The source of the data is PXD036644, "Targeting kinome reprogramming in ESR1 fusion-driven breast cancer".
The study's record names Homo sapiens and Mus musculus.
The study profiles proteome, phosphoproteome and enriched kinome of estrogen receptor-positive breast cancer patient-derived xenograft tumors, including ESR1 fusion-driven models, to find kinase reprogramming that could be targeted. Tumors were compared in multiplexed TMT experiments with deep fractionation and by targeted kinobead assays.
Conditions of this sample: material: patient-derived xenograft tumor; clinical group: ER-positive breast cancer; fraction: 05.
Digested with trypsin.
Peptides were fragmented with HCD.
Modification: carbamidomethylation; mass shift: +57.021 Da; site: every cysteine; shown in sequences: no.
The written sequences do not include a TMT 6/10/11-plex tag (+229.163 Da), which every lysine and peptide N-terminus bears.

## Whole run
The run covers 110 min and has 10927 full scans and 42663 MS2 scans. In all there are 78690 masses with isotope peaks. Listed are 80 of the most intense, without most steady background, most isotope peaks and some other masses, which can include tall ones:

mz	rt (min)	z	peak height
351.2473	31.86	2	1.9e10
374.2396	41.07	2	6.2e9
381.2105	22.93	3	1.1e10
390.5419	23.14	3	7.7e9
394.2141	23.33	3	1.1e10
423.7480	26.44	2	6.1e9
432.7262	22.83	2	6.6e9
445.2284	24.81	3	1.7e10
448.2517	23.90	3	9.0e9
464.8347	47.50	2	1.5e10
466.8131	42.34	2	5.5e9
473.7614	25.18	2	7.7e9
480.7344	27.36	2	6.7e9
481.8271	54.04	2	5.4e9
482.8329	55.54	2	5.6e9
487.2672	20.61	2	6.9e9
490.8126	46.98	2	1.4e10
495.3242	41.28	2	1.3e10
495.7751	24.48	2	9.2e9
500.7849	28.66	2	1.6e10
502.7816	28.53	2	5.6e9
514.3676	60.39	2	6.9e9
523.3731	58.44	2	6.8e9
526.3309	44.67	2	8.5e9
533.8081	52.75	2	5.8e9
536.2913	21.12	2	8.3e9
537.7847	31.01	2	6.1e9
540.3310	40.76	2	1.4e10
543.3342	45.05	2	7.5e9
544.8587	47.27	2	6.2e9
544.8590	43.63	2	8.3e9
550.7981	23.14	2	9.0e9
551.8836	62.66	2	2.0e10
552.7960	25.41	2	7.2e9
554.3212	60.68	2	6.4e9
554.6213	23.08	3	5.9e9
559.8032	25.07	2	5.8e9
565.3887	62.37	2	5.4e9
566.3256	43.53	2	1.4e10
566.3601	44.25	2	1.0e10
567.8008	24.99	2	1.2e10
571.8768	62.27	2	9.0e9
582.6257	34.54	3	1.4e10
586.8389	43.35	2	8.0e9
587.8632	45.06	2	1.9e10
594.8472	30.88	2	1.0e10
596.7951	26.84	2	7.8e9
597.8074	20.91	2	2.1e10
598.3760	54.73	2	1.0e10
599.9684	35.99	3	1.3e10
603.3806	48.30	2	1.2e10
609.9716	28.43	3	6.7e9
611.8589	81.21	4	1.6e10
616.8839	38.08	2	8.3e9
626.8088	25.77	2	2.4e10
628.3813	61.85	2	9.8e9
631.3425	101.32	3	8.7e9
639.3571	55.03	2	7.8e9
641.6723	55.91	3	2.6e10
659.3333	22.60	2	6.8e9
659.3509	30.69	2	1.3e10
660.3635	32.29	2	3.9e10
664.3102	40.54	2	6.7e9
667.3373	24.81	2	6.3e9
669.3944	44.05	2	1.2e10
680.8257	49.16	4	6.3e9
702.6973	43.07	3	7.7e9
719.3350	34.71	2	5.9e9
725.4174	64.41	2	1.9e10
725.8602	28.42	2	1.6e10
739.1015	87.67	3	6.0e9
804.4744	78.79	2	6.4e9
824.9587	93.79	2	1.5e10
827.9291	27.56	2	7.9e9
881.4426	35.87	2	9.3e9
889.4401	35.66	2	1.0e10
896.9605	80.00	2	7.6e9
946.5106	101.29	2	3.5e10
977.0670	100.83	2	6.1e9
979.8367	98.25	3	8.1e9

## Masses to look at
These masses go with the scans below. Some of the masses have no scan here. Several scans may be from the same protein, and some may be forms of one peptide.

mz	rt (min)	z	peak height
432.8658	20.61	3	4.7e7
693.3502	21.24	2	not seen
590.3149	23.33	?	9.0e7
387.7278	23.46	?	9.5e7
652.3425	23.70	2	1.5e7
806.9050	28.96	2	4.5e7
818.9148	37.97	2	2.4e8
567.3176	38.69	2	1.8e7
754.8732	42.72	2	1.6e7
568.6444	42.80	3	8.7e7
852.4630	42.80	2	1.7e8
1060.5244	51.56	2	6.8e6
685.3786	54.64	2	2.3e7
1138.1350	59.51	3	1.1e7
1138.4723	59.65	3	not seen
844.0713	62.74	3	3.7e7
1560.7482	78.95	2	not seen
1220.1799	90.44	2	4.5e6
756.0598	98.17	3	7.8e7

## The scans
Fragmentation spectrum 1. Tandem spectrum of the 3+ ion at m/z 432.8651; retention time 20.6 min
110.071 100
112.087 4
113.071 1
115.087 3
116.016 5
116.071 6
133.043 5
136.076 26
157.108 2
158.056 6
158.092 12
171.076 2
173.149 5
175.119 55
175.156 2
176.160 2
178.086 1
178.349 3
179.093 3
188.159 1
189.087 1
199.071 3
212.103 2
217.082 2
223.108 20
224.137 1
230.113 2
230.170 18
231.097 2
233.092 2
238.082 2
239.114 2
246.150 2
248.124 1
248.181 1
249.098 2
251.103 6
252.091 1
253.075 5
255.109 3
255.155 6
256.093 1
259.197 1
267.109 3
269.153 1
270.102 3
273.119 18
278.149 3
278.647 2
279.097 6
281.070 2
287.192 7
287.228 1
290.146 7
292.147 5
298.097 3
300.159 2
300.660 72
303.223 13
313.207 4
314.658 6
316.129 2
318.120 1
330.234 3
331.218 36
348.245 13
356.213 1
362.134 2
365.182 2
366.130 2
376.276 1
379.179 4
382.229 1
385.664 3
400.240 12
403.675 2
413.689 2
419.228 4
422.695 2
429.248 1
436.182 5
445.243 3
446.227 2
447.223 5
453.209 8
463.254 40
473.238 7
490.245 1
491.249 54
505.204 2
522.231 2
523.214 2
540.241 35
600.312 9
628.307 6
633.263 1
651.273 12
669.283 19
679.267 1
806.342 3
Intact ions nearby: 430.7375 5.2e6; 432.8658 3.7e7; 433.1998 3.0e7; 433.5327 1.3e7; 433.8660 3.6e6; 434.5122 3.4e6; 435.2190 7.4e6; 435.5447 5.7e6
Annotation:
y1	175.119
y2	290.146
y3	453.209
y4	540.241
y5	669.283
y6	806.342
y6^2	403.675
b1	331.218
b2	491.249
b3	628.307
b3^2	314.658
b4^2	379.179
b5^2	422.695
y1-H2O	157.108
y1-NH3	158.092
y2-NH3	273.119
y3-NH3	436.182
y4-H2O	522.231
y4-NH3	523.214
y5-H2O	651.273
b2-H2O	473.238
b5-H2O^2	413.689
a1	303.223
a2	463.254
a3	600.312
int ES-CO	189.087
int ES-H2O	199.071
int ES	217.082
int SY-CO	223.108
int SY-H2O	233.092
int HE-CO	239.114
int HE-H2O	249.098
int SY	251.103
int HE	267.109
int CH-CO	270.102
int YD	279.097
int CH	298.097
int SYD	366.130
H immonium	110.071
R-NH3 immonium	112.087
C(cam) immonium	133.043
Y immonium	136.076
whole tag	230.170
Best hit: TCHESYDR 99%

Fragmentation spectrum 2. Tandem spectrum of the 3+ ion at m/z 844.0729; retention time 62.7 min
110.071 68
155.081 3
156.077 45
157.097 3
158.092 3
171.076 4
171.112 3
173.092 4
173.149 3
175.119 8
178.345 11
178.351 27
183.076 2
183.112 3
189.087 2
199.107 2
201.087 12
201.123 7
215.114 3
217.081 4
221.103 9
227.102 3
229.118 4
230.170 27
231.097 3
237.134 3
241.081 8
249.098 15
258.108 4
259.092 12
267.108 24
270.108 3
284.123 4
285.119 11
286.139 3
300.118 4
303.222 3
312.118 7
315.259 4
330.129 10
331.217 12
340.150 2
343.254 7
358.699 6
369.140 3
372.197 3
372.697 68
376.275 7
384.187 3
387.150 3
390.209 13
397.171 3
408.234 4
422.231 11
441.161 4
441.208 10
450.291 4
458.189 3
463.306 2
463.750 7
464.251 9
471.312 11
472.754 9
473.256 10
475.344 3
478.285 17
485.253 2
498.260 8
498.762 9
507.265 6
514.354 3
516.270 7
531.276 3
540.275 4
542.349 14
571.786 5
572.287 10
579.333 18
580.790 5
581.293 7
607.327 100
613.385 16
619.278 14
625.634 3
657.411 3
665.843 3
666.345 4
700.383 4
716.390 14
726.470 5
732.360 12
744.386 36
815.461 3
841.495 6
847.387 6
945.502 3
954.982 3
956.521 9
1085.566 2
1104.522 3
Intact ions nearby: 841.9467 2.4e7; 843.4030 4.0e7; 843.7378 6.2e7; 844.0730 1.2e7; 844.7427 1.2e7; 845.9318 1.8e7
Annotation: -
Best hit: no peptide assigned

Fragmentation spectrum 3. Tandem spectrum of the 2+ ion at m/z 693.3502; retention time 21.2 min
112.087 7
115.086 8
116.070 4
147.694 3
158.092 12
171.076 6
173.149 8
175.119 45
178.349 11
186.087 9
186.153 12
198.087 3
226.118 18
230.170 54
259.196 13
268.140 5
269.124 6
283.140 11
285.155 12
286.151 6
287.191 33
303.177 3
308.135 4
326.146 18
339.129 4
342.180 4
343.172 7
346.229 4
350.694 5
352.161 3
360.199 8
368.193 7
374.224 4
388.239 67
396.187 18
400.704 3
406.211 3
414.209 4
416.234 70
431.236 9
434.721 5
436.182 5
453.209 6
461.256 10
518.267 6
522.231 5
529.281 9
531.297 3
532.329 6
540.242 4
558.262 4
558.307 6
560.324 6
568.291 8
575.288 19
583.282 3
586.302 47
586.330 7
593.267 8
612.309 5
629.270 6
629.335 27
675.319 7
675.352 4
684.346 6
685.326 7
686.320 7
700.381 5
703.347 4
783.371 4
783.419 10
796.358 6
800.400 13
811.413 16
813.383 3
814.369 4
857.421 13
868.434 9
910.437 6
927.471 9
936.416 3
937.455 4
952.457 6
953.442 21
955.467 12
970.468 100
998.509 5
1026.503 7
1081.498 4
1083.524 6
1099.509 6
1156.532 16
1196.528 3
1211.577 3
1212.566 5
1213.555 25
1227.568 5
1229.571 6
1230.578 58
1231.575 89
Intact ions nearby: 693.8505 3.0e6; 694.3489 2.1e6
Annotation:
y1	175.119
y2	303.177
y3	360.199
y4	431.236
y5	518.267
y6	575.288
y7	703.347
y8	800.400
y8^2	400.704
y9	857.421
y10	970.468
y11	1099.509
b1	287.191
b2	416.234
b3	529.281
b4	586.302
b6	811.413
b7	868.434
b8	955.467
b9	1026.503
b10	1083.524
b11	1211.577
y1-NH3	158.092
y2-NH3	286.151
y3-NH3	343.172
y4-NH3	414.209
y6-NH3	558.262
y7-NH3	686.320
y8-NH3	783.371
y10-H2O	952.457
y10-NH3	953.442
y11-H2O	1081.498
b4-H2O	568.291
b8-H2O	937.455
a1	259.196
a2	388.239
a4	558.307
a6	783.419
a8	927.471
a9	998.509
p-H2O^2	684.346
int P(ox)G	171.076
int QG	186.087
int PQ	226.118
int GPQ	283.140
int P(ox)GPQ	396.187
int P(ox)GPQG	453.209
int P(ox)GPQGS	540.242
R-NH3 immonium	112.087
whole tag	230.170
Best hit: GEP(ox)GPQGSAGQR 90%

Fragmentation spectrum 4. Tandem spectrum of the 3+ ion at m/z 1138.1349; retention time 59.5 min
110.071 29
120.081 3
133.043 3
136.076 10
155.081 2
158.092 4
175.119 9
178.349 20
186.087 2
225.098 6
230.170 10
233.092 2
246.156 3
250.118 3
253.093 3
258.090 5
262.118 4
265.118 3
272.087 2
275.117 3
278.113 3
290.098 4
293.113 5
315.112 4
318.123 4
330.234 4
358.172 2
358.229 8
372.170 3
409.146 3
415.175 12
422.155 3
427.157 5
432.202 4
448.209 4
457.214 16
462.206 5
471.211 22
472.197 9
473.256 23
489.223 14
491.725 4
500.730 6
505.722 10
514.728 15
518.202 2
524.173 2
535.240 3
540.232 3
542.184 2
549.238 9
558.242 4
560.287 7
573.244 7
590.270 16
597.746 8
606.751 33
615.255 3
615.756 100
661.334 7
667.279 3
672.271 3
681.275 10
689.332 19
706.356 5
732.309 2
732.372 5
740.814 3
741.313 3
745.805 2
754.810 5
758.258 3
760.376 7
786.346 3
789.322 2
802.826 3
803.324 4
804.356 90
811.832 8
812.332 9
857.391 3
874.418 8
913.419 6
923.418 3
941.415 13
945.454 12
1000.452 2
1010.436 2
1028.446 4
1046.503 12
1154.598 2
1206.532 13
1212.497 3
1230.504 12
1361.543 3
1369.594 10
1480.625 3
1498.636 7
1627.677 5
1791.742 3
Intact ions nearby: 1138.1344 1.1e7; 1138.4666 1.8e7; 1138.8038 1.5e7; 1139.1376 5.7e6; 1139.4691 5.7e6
Annotation:
y1	175.119
y3	432.202
y4	489.223
y5	590.270
y7	760.376
y8	874.418
y9	945.454
y10	1046.503
y11	1206.532
y12	1369.594
y13	1498.636
y14	1627.677
b1	358.229
b2	473.256
b3	560.287
b4	689.332
b5	804.356
b6	941.415
b6^2	471.211
b7	1028.446
b7^2	514.728
b8^2	558.242
b9	1230.504
b9^2	615.756
b10	1361.543
b10^2	681.275
b11^2	754.810
b12^2	811.832
y1-NH3	158.092
y2-NH3	318.123
y3-NH3	415.175
y4-NH3	472.197
y5-NH3	573.244
y8-NH3	857.391
y13-H2O	1480.625
y13-H2O^2	740.814
y13-NH3^2	741.313
b5-H2O	786.346
b6-H2O^2	462.206
b7-H2O	1010.436
b7-H2O^2	505.722
b8-H2O^2	549.238
b9-H2O	1212.497
b9-H2O^2	606.751
b10-H2O^2	672.271
b11-H2O^2	745.805
b12-H2O^2	802.826
b12-NH3^2	803.324
a1	330.234
a4	661.334
a6	913.419
a7	1000.452
int GP	155.081
int AN	186.087
int HS	225.098
int NY-CO	250.118
int DH	253.093
int PC	258.090
int FN	262.118
int YE-CO	265.118
int SSD-H2O	272.087
int NY	278.113
int SSD	290.098
int YE	293.113
int GPC	315.112
int TANA	358.172
int YEE	422.155
int DHSS	427.157
H immonium	110.071
F immonium	120.081
C(cam) immonium	133.043
Y immonium	136.076
whole tag	230.170
b12^2 M+1	812.332
Best hit: QDSEDHSSDMFNYEEYCTANAVTGPCR 99%

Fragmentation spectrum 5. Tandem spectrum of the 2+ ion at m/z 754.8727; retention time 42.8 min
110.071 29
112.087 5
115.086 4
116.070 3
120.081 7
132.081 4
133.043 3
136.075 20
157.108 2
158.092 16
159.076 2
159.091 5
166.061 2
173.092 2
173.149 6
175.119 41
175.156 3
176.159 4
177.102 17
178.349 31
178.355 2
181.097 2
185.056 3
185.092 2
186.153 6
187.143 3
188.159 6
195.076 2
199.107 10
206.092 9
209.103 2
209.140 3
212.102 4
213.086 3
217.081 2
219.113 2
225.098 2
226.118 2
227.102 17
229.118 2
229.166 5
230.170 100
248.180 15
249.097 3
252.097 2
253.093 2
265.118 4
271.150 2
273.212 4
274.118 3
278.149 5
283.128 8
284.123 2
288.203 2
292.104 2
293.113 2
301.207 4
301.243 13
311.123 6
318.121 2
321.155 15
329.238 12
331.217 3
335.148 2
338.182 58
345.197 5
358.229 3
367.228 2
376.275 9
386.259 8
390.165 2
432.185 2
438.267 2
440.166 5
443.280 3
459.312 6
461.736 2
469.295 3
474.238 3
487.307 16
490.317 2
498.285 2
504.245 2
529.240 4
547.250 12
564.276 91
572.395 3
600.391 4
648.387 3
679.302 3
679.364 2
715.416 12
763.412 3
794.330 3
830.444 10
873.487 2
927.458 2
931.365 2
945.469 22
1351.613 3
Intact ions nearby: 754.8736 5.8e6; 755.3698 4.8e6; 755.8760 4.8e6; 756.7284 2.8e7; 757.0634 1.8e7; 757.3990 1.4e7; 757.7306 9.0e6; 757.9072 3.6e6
Annotation:
y1	175.119
y2	338.182
y4	564.276
y5	679.302
y6	794.330
b1	329.238
b2	386.259
b3	487.307
b4	600.391
b5	715.416
b6	830.444
b7	945.469
y1-H2O	157.108
y1-NH3	158.092
y2-NH3	321.155
y4-NH3	547.250
b3-H2O	469.295
b7-H2O	927.458
a1	301.243
a3	459.312
a4	572.395
int GT	159.076
int DP-CO	185.092
int PE-CO	199.107
int DP	213.086
int PE	227.102
int ID	229.118
int EY-CO	265.118
int EY	293.113
int PEY	390.165
R-NH3 immonium	112.087
Y immonium	136.075
whole tag	230.170
Best hit: VGTIDDDPEYR 99%

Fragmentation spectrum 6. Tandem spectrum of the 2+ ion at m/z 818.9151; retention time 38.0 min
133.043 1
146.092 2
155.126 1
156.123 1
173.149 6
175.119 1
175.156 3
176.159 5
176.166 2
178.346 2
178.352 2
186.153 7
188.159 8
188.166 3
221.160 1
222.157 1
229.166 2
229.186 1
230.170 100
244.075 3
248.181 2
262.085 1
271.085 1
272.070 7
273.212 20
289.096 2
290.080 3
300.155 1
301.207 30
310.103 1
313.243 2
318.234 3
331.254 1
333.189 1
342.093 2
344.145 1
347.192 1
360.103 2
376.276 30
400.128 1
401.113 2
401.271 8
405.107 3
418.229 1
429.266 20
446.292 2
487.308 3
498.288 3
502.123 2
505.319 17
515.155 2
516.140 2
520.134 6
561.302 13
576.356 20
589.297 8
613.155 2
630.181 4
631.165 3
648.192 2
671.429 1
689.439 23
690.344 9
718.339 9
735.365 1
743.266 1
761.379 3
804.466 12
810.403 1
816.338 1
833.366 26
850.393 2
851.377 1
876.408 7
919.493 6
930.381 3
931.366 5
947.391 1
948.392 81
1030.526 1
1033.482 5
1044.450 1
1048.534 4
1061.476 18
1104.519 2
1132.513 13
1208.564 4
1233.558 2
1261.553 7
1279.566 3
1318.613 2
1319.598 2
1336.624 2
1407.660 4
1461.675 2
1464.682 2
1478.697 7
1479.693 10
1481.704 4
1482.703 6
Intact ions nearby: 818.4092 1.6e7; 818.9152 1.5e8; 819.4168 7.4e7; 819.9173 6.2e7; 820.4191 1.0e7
Annotation:
y1	376.276
y2	505.319
y3	576.356
y4	689.439
y5	804.466
y6	919.493
y7	1048.534
y8	1208.564
y9	1336.624
b1	301.207
b2	429.266
b3	589.297
b4	718.339
b5	833.366
b6	948.392
b7	1061.476
b8	1132.513
b9	1261.553
y2-H2O	487.308
y4-H2O	671.429
y7-H2O	1030.526
y9-H2O	1318.613
y9-NH3	1319.598
b5-NH3	816.338
b6-H2O	930.381
b6-NH3	931.366
b7-NH3	1044.450
a1	273.212
a2	401.271
a3	561.302
a4	690.344
a7	1033.482
a8	1104.519
a9	1233.558
p-NH3^2	810.403
int CE-CO	262.085
int CE-H2O	272.070
int QC	289.096
int CE	290.080
int DLA	300.155
int EDD-H2O	342.093
int DDL	344.145
int EDD	360.103
int CED	405.107
int CEDD	520.134
C(cam) immonium	133.043
whole tag	230.170
Best hit: AQCEDDLAEK 99%

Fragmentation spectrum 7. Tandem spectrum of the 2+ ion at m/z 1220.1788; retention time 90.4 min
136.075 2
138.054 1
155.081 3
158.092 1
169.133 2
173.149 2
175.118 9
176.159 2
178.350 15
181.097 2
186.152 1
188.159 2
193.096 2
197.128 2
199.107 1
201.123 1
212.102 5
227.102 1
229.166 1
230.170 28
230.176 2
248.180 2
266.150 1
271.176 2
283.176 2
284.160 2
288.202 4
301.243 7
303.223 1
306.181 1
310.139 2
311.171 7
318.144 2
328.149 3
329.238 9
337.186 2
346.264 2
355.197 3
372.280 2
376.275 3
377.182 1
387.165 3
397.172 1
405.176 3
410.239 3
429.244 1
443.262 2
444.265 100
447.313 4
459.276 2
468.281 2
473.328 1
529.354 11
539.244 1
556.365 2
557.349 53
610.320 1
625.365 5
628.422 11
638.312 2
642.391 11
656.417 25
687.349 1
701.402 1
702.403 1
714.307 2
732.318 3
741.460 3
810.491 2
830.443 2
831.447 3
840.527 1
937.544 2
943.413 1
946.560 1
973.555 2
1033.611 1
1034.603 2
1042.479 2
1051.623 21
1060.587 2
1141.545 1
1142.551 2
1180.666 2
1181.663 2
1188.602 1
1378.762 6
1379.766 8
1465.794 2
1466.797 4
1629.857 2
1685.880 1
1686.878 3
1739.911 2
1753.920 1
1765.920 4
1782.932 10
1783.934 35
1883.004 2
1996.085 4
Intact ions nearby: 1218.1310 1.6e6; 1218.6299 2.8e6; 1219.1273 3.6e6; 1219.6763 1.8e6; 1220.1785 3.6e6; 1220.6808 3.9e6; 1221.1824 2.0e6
Annotation:
y1	175.118
y2	288.202
y6	642.391
y7	741.460
y8	840.527
y10	1051.623
y11	1180.666
y13	1378.762
y14	1465.794
y16	1685.880
y17	1782.932
b1	329.238
b2	444.265
b3	557.349
b4	656.417
b6	810.491
b7	973.555
b8	1060.587
y1-NH3	158.092
y2-NH3	271.176
y4-NH3	429.244
y6-NH3	625.365
y9-NH3	937.544
y10-H2O	1033.611
y10-NH3	1034.603
y17-NH3	1765.920
a1	301.243
a3	529.354
a4	628.422
int PG	155.081
int VP-CO	169.133
int PT-H2O	181.097
int VP	197.128
int PT	199.107
int PN	212.102
int EP	227.102
int PVS-H2O	266.150
int PVS	284.160
int PTE-H2O	310.139
int PNV	311.171
int PGY	318.144
int PTE	328.149
int PVSA	355.197
int PGYS	405.176
int PNVV	410.239
int PVSAL	468.281
int PTEPN	539.244
int PTEPNV	638.312
Y immonium	136.075
whole tag	230.170
y11 M+1	1181.663
y13 M+1	1379.766
y14 M+1	1466.797
y16 M+1	1686.878
y17 M+1	1783.934
Best hit: VDLVPGYSPTEPNVVPVSALR isolated at M+1 99%

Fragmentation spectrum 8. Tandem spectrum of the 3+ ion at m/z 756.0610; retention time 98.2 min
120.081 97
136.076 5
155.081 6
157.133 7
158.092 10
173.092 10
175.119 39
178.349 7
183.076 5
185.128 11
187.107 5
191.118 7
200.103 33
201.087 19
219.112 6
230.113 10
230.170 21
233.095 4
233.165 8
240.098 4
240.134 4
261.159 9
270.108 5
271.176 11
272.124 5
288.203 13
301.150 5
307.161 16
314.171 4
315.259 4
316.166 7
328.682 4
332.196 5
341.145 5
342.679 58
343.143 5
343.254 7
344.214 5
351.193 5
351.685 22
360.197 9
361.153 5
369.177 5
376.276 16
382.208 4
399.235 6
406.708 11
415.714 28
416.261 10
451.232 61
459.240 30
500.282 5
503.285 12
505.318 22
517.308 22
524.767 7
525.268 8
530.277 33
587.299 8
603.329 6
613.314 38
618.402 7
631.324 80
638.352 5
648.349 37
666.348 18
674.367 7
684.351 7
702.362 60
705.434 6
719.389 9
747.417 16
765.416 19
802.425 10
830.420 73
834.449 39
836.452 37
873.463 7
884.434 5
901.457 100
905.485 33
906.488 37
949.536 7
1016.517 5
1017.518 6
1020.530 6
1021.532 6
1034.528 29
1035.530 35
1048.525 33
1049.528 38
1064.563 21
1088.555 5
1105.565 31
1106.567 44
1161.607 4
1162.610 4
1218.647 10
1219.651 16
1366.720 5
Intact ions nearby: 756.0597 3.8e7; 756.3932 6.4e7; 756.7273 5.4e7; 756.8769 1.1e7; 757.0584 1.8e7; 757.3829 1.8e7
Annotation:
y1	175.119
y2	288.203
y3	416.261
y4	517.308
y5	648.349
y6	747.417
y7	834.449
y8	905.485
y9	1034.528
y10	1105.565
y11	1218.647
b1	344.214
b2	459.240
b3	530.277
b4	631.324
b5	702.362
b6	830.420
b7	901.457
b8	1048.525
b9	1161.607
y1-NH3	158.092
y2-NH3	271.176
y3-NH3	399.235
y4-NH3	500.282
y5-NH3^2	316.166
y9-H2O	1016.517
b4-H2O	613.314
b5-H2O	684.351
b7-NH3	884.434
a4	603.329
a5	674.367
a6	802.425
a7	873.463
a8	1020.530
int AT-H2O	155.081
int LA-CO	157.133
int AT	173.092
int AE-H2O	183.076
int LA	185.128
int SV	187.107
int AF-CO	191.118
int AQ	200.103
int AE	201.087
int AF	219.112
int TQ	230.113
int MT	233.095
int FL-CO	233.165
int FL	261.159
int AEA	272.124
int TAQ	301.150
int LAE	314.171
int AFL	332.196
int MTQ-H2O	343.143
int MTQ	361.153
F immonium	120.081
whole tag	230.170
y8 M+1	906.488
y9-H2O M+1	1017.518
a8 M+1	1021.532
y9 M+1	1035.530
b8 M+1	1049.528
b9 M+1	1162.610
Best hit: NDATAQAFLAEASVMTQLR 99%

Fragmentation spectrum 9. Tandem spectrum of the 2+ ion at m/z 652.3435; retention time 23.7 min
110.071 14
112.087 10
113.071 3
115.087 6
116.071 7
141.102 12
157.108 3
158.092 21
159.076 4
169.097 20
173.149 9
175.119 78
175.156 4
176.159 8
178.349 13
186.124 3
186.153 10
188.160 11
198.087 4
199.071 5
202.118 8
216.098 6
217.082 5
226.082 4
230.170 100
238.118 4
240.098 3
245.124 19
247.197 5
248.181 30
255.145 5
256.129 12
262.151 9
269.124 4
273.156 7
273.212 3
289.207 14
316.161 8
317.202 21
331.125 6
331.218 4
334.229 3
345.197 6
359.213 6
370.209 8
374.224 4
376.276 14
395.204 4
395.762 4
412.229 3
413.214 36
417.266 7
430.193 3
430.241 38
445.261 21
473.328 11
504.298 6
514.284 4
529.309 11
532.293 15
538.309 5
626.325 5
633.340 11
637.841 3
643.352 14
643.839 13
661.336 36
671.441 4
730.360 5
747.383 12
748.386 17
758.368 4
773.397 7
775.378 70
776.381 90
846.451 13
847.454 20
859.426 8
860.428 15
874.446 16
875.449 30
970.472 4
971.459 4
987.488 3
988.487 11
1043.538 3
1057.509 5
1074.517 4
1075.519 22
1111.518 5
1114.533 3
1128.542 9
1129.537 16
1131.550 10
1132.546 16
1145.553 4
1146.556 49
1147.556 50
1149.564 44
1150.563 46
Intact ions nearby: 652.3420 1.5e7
Annotation:
y1	175.119
y2	262.151
y4	430.241
y5	529.309
y6	643.352
y8	859.426
y9	987.488
b1	317.202
b2	445.261
b3	532.293
b4	661.336
b5	775.378
b6	874.446
y1-H2O	157.108
y1-NH3	158.092
y2-NH3	245.124
y3-NH3	316.161
y4-H2O	412.229
y4-NH3	413.214
y6-NH3	626.325
b3-H2O	514.284
a1	289.207
a2	417.266
a3	504.298
a4	633.340
a5	747.383
a6	846.451
int PAS-H2O	238.118
int PAS	256.129
int SEN	331.125
int SENV	430.193
R-NH3 immonium	112.087
whole tag	230.170
Best hit: SQSENVPASR 99%

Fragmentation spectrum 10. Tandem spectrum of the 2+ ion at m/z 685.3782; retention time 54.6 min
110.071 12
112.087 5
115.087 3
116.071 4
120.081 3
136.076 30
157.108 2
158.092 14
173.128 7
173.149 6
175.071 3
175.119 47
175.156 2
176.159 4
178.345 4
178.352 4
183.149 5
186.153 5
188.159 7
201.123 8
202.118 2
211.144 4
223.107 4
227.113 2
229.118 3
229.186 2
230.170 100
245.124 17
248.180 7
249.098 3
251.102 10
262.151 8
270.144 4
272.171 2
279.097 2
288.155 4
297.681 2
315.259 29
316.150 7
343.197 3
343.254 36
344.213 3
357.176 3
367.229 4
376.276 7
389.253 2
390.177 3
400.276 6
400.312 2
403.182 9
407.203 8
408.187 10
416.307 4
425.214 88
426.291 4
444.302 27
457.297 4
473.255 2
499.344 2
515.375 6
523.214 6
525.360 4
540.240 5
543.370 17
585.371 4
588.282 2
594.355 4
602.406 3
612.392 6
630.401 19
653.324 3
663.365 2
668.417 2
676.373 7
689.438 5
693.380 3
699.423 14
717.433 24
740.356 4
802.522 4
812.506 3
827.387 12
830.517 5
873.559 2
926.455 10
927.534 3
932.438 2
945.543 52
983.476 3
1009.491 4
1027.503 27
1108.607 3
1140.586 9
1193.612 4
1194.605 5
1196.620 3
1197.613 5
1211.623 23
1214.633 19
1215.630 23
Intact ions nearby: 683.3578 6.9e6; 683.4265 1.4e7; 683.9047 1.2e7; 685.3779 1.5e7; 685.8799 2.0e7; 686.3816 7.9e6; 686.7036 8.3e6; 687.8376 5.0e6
Annotation:
y1	175.119
y2	262.151
y3	425.214
y4	540.240
y5	653.324
y6	740.356
y7	827.387
y8	926.455
y9	1027.503
b1	343.254
b2	444.302
b3	543.370
b4	630.401
b5	717.433
b6	830.517
b7	945.543
b8	1108.607
y1-H2O	157.108
y1-NH3	158.092
y2-NH3	245.124
y3-H2O	407.203
y3-NH3	408.187
y4-NH3	523.214
y9-H2O	1009.491
b2-H2O	426.291
b3-H2O	525.360
b4-H2O	612.392
b5-H2O	699.423
b6-H2O	812.506
b7-H2O	927.534
a1	315.259
a2	416.307
a3	515.375
a4	602.406
a5	689.438
a6	802.522
p-H2O^2	676.373
int TV-CO	173.128
int SS	175.071
int TV	201.123
int YS-CO	223.107
int LD	229.118
int YS	251.102
int TVS-H2O	270.144
int DY	279.097
int TVS	288.155
int SLD	316.150
int SSLD	403.182
R-NH3 immonium	112.087
Y immonium	136.076
whole tag	230.170
Best hit: LTVSSLDYSR 99%

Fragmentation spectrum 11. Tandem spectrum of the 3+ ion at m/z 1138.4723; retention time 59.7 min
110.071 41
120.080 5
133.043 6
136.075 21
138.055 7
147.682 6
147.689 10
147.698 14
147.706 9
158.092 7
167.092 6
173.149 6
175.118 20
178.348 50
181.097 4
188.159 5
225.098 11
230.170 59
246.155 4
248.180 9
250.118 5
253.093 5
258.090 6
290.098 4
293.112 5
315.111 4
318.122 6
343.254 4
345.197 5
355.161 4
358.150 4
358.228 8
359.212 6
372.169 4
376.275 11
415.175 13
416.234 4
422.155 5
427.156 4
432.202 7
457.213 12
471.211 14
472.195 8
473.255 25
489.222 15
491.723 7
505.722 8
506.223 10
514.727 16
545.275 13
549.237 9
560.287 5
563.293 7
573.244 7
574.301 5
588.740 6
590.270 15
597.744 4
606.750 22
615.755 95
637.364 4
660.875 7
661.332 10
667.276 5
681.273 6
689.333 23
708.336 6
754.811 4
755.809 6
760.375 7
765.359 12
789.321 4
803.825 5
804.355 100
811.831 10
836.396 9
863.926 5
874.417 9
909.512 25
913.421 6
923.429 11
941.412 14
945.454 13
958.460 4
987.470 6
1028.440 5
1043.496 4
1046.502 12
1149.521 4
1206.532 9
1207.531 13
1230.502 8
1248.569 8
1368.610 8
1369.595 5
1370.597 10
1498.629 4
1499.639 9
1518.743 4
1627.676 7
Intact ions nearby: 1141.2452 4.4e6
Annotation:
y1	175.118
y3	432.202
y4	489.222
y5	590.270
y7	760.375
y8	874.417
y9	945.454
y10	1046.502
y11	1206.532
y12	1369.595
y13	1498.629
y14	1627.676
b1	358.228
b2	473.255
b3	560.287
b4	689.333
b5	804.355
b6	941.412
b6^2	471.211
b7	1028.440
b7^2	514.727
b9	1230.502
b9^2	615.755
b10^2	681.273
b11^2	754.811
b12^2	811.831
y1-NH3	158.092
y2-NH3	318.122
y3-NH3	415.175
y4-NH3	472.195
y5-NH3	573.244
b7-H2O^2	505.722
b8-H2O^2	549.237
b9-H2O^2	606.750
a4	661.332
a6	913.421
int HS	225.098
int DH	253.093
int PC	258.090
int SSD	290.098
int YE	293.112
int GPC	315.111
int YEE	422.155
int DHSS	427.156
H immonium	110.071
F immonium	120.080
C(cam) immonium	133.043
Y immonium	136.075
whole tag	230.170
b7-H2O^2 M+1	506.223
y11 M+1	1207.531
y12 M+1	1370.597
y13 M+1	1499.639
Best hit: QDSEDHSSDMFNYEEYCTANAVTGPCR isolated at M+1 99%

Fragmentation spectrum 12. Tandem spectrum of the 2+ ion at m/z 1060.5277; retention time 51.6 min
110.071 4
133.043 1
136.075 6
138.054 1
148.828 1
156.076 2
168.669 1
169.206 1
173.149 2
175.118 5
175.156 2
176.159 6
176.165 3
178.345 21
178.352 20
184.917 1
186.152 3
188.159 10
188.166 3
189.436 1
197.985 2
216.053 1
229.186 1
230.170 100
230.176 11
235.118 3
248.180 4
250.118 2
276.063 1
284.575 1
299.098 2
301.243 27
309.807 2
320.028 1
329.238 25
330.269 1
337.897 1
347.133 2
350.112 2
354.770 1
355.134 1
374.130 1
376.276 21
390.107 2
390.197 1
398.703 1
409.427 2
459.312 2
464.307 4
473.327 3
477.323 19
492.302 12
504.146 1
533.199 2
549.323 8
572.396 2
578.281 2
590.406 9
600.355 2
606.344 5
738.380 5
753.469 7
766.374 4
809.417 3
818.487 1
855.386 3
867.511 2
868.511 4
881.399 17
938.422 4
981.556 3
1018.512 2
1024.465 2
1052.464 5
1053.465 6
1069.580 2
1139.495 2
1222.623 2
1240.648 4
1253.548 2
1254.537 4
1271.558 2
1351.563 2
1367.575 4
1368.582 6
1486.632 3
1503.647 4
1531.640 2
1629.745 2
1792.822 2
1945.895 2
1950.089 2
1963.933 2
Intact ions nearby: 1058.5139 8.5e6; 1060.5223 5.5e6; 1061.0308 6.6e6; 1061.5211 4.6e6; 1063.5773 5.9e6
Annotation:
y1	376.276
y2	477.323
y3	590.406
y4	753.469
y5	867.511
y6	981.556
b1	329.238
b2	492.302
b3	549.323
b4	606.344
b5	766.374
b6	881.399
b7	938.422
b8	1052.464
b9	1139.495
b10	1253.548
b11	1367.575
y2-H2O	459.312
y3-H2O	572.396
y9-NH3	1222.623
a1	301.243
a2	464.307
a5	738.380
a8	1024.465
int DGNS	374.130
int GGCD	390.107
C(cam) immonium	133.043
Y immonium	136.075
whole tag	230.170
b8 M+1	1053.465
b11 M+1	1368.582
Best hit: VYGGCDGNSNNYLTK 99%

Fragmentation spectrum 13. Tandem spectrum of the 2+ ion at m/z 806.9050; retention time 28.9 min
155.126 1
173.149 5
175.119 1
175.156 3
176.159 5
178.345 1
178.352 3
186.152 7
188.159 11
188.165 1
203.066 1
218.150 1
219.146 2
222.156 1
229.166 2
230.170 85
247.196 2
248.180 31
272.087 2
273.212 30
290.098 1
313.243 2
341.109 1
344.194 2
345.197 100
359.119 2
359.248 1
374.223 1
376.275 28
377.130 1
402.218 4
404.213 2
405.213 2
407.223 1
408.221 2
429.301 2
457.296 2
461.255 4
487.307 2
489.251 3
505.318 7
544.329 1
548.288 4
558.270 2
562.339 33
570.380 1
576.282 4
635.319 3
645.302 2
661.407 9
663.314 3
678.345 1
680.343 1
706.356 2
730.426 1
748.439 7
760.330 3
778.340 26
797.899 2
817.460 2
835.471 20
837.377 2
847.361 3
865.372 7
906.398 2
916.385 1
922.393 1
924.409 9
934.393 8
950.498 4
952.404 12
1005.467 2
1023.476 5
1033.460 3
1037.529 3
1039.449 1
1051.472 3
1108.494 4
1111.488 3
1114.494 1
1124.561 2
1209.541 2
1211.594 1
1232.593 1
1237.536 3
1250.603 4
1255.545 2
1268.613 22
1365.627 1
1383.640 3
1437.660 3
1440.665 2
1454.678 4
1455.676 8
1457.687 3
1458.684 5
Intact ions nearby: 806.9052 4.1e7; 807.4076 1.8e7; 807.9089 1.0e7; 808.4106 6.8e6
Annotation:
y1	376.275
y2	505.318
y3	562.339
y4	661.407
y5	748.439
y6	835.471
y7	950.498
y8	1037.529
y9	1124.561
y10	1211.594
y11	1268.613
b1	345.197
b2	402.218
b3	489.251
b4	576.282
b5	663.314
b6	778.340
b7	865.372
b8	952.404
b9	1051.472
b10	1108.494
b11	1237.536
y1-NH3	359.248
y2-H2O	487.307
y3-H2O	544.329
y5-H2O	730.426
y6-H2O	817.460
y11-H2O	1250.603
b4-H2O	558.270
b5-H2O	645.302
b6-H2O	760.330
b7-H2O	847.361
b8-H2O	934.393
b9-H2O	1033.460
a2	374.223
a3	461.255
a4	548.288
a5	635.319
a7	837.377
a8	924.409
a9	1023.476
a11	1209.541
p-H2O^2	797.899
int SD	203.066
int SSD-H2O	272.087
int SSD	290.098
int SSSD	377.130
whole tag	230.170
Best hit: N(deam)GSSSDSSVGEK 99%

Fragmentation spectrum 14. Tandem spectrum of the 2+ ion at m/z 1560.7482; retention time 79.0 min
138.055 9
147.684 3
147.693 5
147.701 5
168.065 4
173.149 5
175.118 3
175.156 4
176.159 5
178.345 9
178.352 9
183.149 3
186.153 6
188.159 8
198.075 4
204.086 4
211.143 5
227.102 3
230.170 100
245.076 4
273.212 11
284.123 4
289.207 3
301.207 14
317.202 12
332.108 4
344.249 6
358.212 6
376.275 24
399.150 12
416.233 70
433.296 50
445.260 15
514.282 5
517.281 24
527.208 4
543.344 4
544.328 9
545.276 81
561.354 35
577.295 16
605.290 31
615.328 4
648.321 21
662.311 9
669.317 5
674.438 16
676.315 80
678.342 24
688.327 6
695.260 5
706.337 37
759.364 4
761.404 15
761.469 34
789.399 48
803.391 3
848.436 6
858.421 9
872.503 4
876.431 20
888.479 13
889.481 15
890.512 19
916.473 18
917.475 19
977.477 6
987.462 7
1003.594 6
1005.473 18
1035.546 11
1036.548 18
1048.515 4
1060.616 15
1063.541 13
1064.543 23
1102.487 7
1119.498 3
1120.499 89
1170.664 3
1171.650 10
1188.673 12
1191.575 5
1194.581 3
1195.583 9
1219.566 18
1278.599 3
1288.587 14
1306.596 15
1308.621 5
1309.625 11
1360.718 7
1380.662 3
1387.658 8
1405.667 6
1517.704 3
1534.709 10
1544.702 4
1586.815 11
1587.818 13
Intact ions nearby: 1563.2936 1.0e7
Annotation:
y1	376.275
y2	433.296
y3	561.354
y4	674.438
y5	761.469
y6	890.512
y7	1003.594
y8	1060.616
y9	1188.673
y11	1360.718
y13	1586.815
b1	301.207
b2	416.233
b3	545.276
b4	676.315
b5	789.399
b6	876.431
b7	1005.473
b8	1120.499
b9	1219.566
b10	1306.596
b11	1405.667
b12	1534.709
y3-H2O	543.344
y3-NH3	544.328
y6-H2O	872.503
y9-H2O	1170.664
y9-NH3	1171.650
b7-H2O	987.462
b8-H2O	1102.487
b10-H2O	1288.587
b11-H2O	1387.658
a1	273.212
a3	517.281
a4	648.321
a5	761.404
a6	848.436
a7	977.477
a9	1191.575
a10	1278.599
int EP	227.102
int DE	245.076
int PEG	284.123
int SED	332.108
int PEGD	399.150
int PEGDQ	527.208
whole tag	230.170
y13 M+1	1587.818
Best hit: ADEMLSEDVSVEPEGDQGLESLQGK 90%

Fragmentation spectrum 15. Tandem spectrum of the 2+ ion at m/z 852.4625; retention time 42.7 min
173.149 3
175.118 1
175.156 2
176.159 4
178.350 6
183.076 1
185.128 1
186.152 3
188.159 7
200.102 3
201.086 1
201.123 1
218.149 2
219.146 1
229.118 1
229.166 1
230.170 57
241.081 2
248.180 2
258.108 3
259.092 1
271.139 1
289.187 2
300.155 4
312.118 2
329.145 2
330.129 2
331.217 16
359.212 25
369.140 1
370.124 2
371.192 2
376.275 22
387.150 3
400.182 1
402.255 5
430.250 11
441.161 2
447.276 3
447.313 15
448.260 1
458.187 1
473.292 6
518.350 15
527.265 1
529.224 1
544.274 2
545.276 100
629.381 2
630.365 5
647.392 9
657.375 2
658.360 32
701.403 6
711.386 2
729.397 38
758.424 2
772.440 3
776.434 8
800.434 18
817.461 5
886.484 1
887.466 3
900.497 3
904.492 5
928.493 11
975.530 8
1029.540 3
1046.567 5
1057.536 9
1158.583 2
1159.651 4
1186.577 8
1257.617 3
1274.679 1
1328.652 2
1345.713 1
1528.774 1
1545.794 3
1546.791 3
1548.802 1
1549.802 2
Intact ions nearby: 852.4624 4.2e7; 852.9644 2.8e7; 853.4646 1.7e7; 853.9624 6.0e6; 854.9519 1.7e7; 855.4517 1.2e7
Annotation:
y1	376.275
y2	447.313
y3	518.350
y4	647.392
y5	776.434
y6	904.492
y7	975.530
y8	1046.567
y9	1159.651
y10	1274.679
y11	1345.713
b1	359.212
b2	430.250
b3	545.276
b4	658.360
b5	729.397
b6	800.434
b7	928.493
b8	1057.536
b9	1186.577
b10	1257.617
b11	1328.652
y4-H2O	629.381
y4-NH3	630.365
y5-H2O	758.424
y6-H2O	886.484
y6-NH3	887.466
y8-NH3	1029.540
b3-H2O	527.265
b5-H2O	711.386
a1	331.217
a2	402.255
a5	701.403
a6	772.440
a7	900.497
a9	1158.583
int EA-H2O	183.076
int LA	185.128
int AQ	200.102
int EA	201.086
int DL-CO	201.123
int DL	229.118
int EE-H2O	241.081
int QE	258.108
int EE	259.092
int AAQ	271.139
int ADL	300.155
int EEA-H2O	312.118
int AQE	329.145
int EEA	330.129
int QEE-H2O	369.140
int ADLA	371.192
int QEE	387.150
int AAQE	400.182
int AQEE	458.187
whole tag	230.170
Best hit: EADLAAQEEAAK 99%

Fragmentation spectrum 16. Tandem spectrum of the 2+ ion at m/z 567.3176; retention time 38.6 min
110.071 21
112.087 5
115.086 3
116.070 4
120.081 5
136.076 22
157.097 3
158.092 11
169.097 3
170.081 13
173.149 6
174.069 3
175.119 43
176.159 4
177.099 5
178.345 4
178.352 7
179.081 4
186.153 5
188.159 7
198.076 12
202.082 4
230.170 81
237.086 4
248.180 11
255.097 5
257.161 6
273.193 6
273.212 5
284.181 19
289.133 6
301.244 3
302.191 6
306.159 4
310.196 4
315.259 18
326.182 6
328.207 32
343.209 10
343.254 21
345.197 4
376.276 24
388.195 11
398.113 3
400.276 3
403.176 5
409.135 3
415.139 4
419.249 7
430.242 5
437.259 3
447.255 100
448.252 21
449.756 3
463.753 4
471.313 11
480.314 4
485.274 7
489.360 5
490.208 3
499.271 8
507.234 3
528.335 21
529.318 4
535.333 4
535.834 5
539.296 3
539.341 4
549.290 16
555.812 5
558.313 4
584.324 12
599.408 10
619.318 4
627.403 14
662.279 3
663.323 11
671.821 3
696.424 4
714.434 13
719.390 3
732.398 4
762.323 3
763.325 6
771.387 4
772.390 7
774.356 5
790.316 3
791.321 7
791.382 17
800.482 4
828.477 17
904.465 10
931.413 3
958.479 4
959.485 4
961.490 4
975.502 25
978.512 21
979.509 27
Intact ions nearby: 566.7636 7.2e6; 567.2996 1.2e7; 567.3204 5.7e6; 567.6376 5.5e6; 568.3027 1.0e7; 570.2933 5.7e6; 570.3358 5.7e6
Annotation:
y1	175.119
y2	306.159
y4	507.234
y6	663.323
y7	791.382
b1	343.254
b2	471.313
b3	528.335
b4	627.403
b5	714.434
b6	828.477
y1-NH3	158.092
y2-NH3	289.133
y3-NH3	403.176
y4-NH3	490.208
y7-NH3	774.356
b5-H2O	696.424
a1	315.259
a4	599.408
a6	800.482
p-H2O^2	558.313
R-NH3 immonium	112.087
whole tag	230.170
Best hit: LQGVSNMR 99%

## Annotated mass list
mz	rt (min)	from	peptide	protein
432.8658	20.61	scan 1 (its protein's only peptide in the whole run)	TCHESYDR	MAN1A2 (rests on one peptide)
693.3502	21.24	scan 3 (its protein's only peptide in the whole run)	GEP(ox)GPQGSAGQR	EMID1 (rests on one peptide)
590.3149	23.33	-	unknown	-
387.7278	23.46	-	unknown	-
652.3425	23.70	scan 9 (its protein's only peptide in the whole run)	SQSENVPASR	ZNF292 (rests on one peptide)
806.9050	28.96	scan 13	N(deam)GSSSDSSVGEK	WNK1
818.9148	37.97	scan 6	AQCEDDLAEK	ASPH
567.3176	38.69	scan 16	LQGVSNMR	RICTOR
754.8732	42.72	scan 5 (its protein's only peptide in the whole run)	VGTIDDDPEYR	UPF3B (rests on one peptide)
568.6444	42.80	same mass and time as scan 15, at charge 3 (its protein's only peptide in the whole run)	EADLAAQEEAAK	MRPL11 (rests on one peptide)
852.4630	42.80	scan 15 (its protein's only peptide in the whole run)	EADLAAQEEAAK	MRPL11 (rests on one peptide)
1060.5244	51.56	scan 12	VYGGCDGNSNNYLTK	SPINT2
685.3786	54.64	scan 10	LTVSSLDYSR	RICTOR
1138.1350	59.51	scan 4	QDSEDHSSDMFNYEEYCTANAVTGPCR	SPINT2
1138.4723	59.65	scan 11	QDSEDHSSDMFNYEEYCTANAVTGPCR isolated at M+1	SPINT2
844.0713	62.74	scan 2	unknown	-
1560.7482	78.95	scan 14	ADEMLSEDVSVEPEGDQGLESLQGK	WNK1
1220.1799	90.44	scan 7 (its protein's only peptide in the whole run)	VDLVPGYSPTEPNVVPVSALR isolated at M+1	GTPBP6 (rests on one peptide)
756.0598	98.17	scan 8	NDATAQAFLAEASVMTQLR	CSK

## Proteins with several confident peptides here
- Scans 4, 11 and 12: 2 peptides of Kunitz-type protease inhibitor 2 (SPINT2, O43291). These scans cover residues 67-81 and 117-143 of its 252 residues.
- Scans 10 and 16: 2 peptides of Rapamycin-insensitive companion of mTOR (RICTOR, Q6R327). These scans cover residues 48-55 and 700-709 of its 1708 residues.
- Scans 13 and 14: 2 peptides of Serine/threonine-protein kinase WNK1 (WNK1, Q9H4A3). These scans cover residues 27-38 and 1188-1212 of its 2382 residues.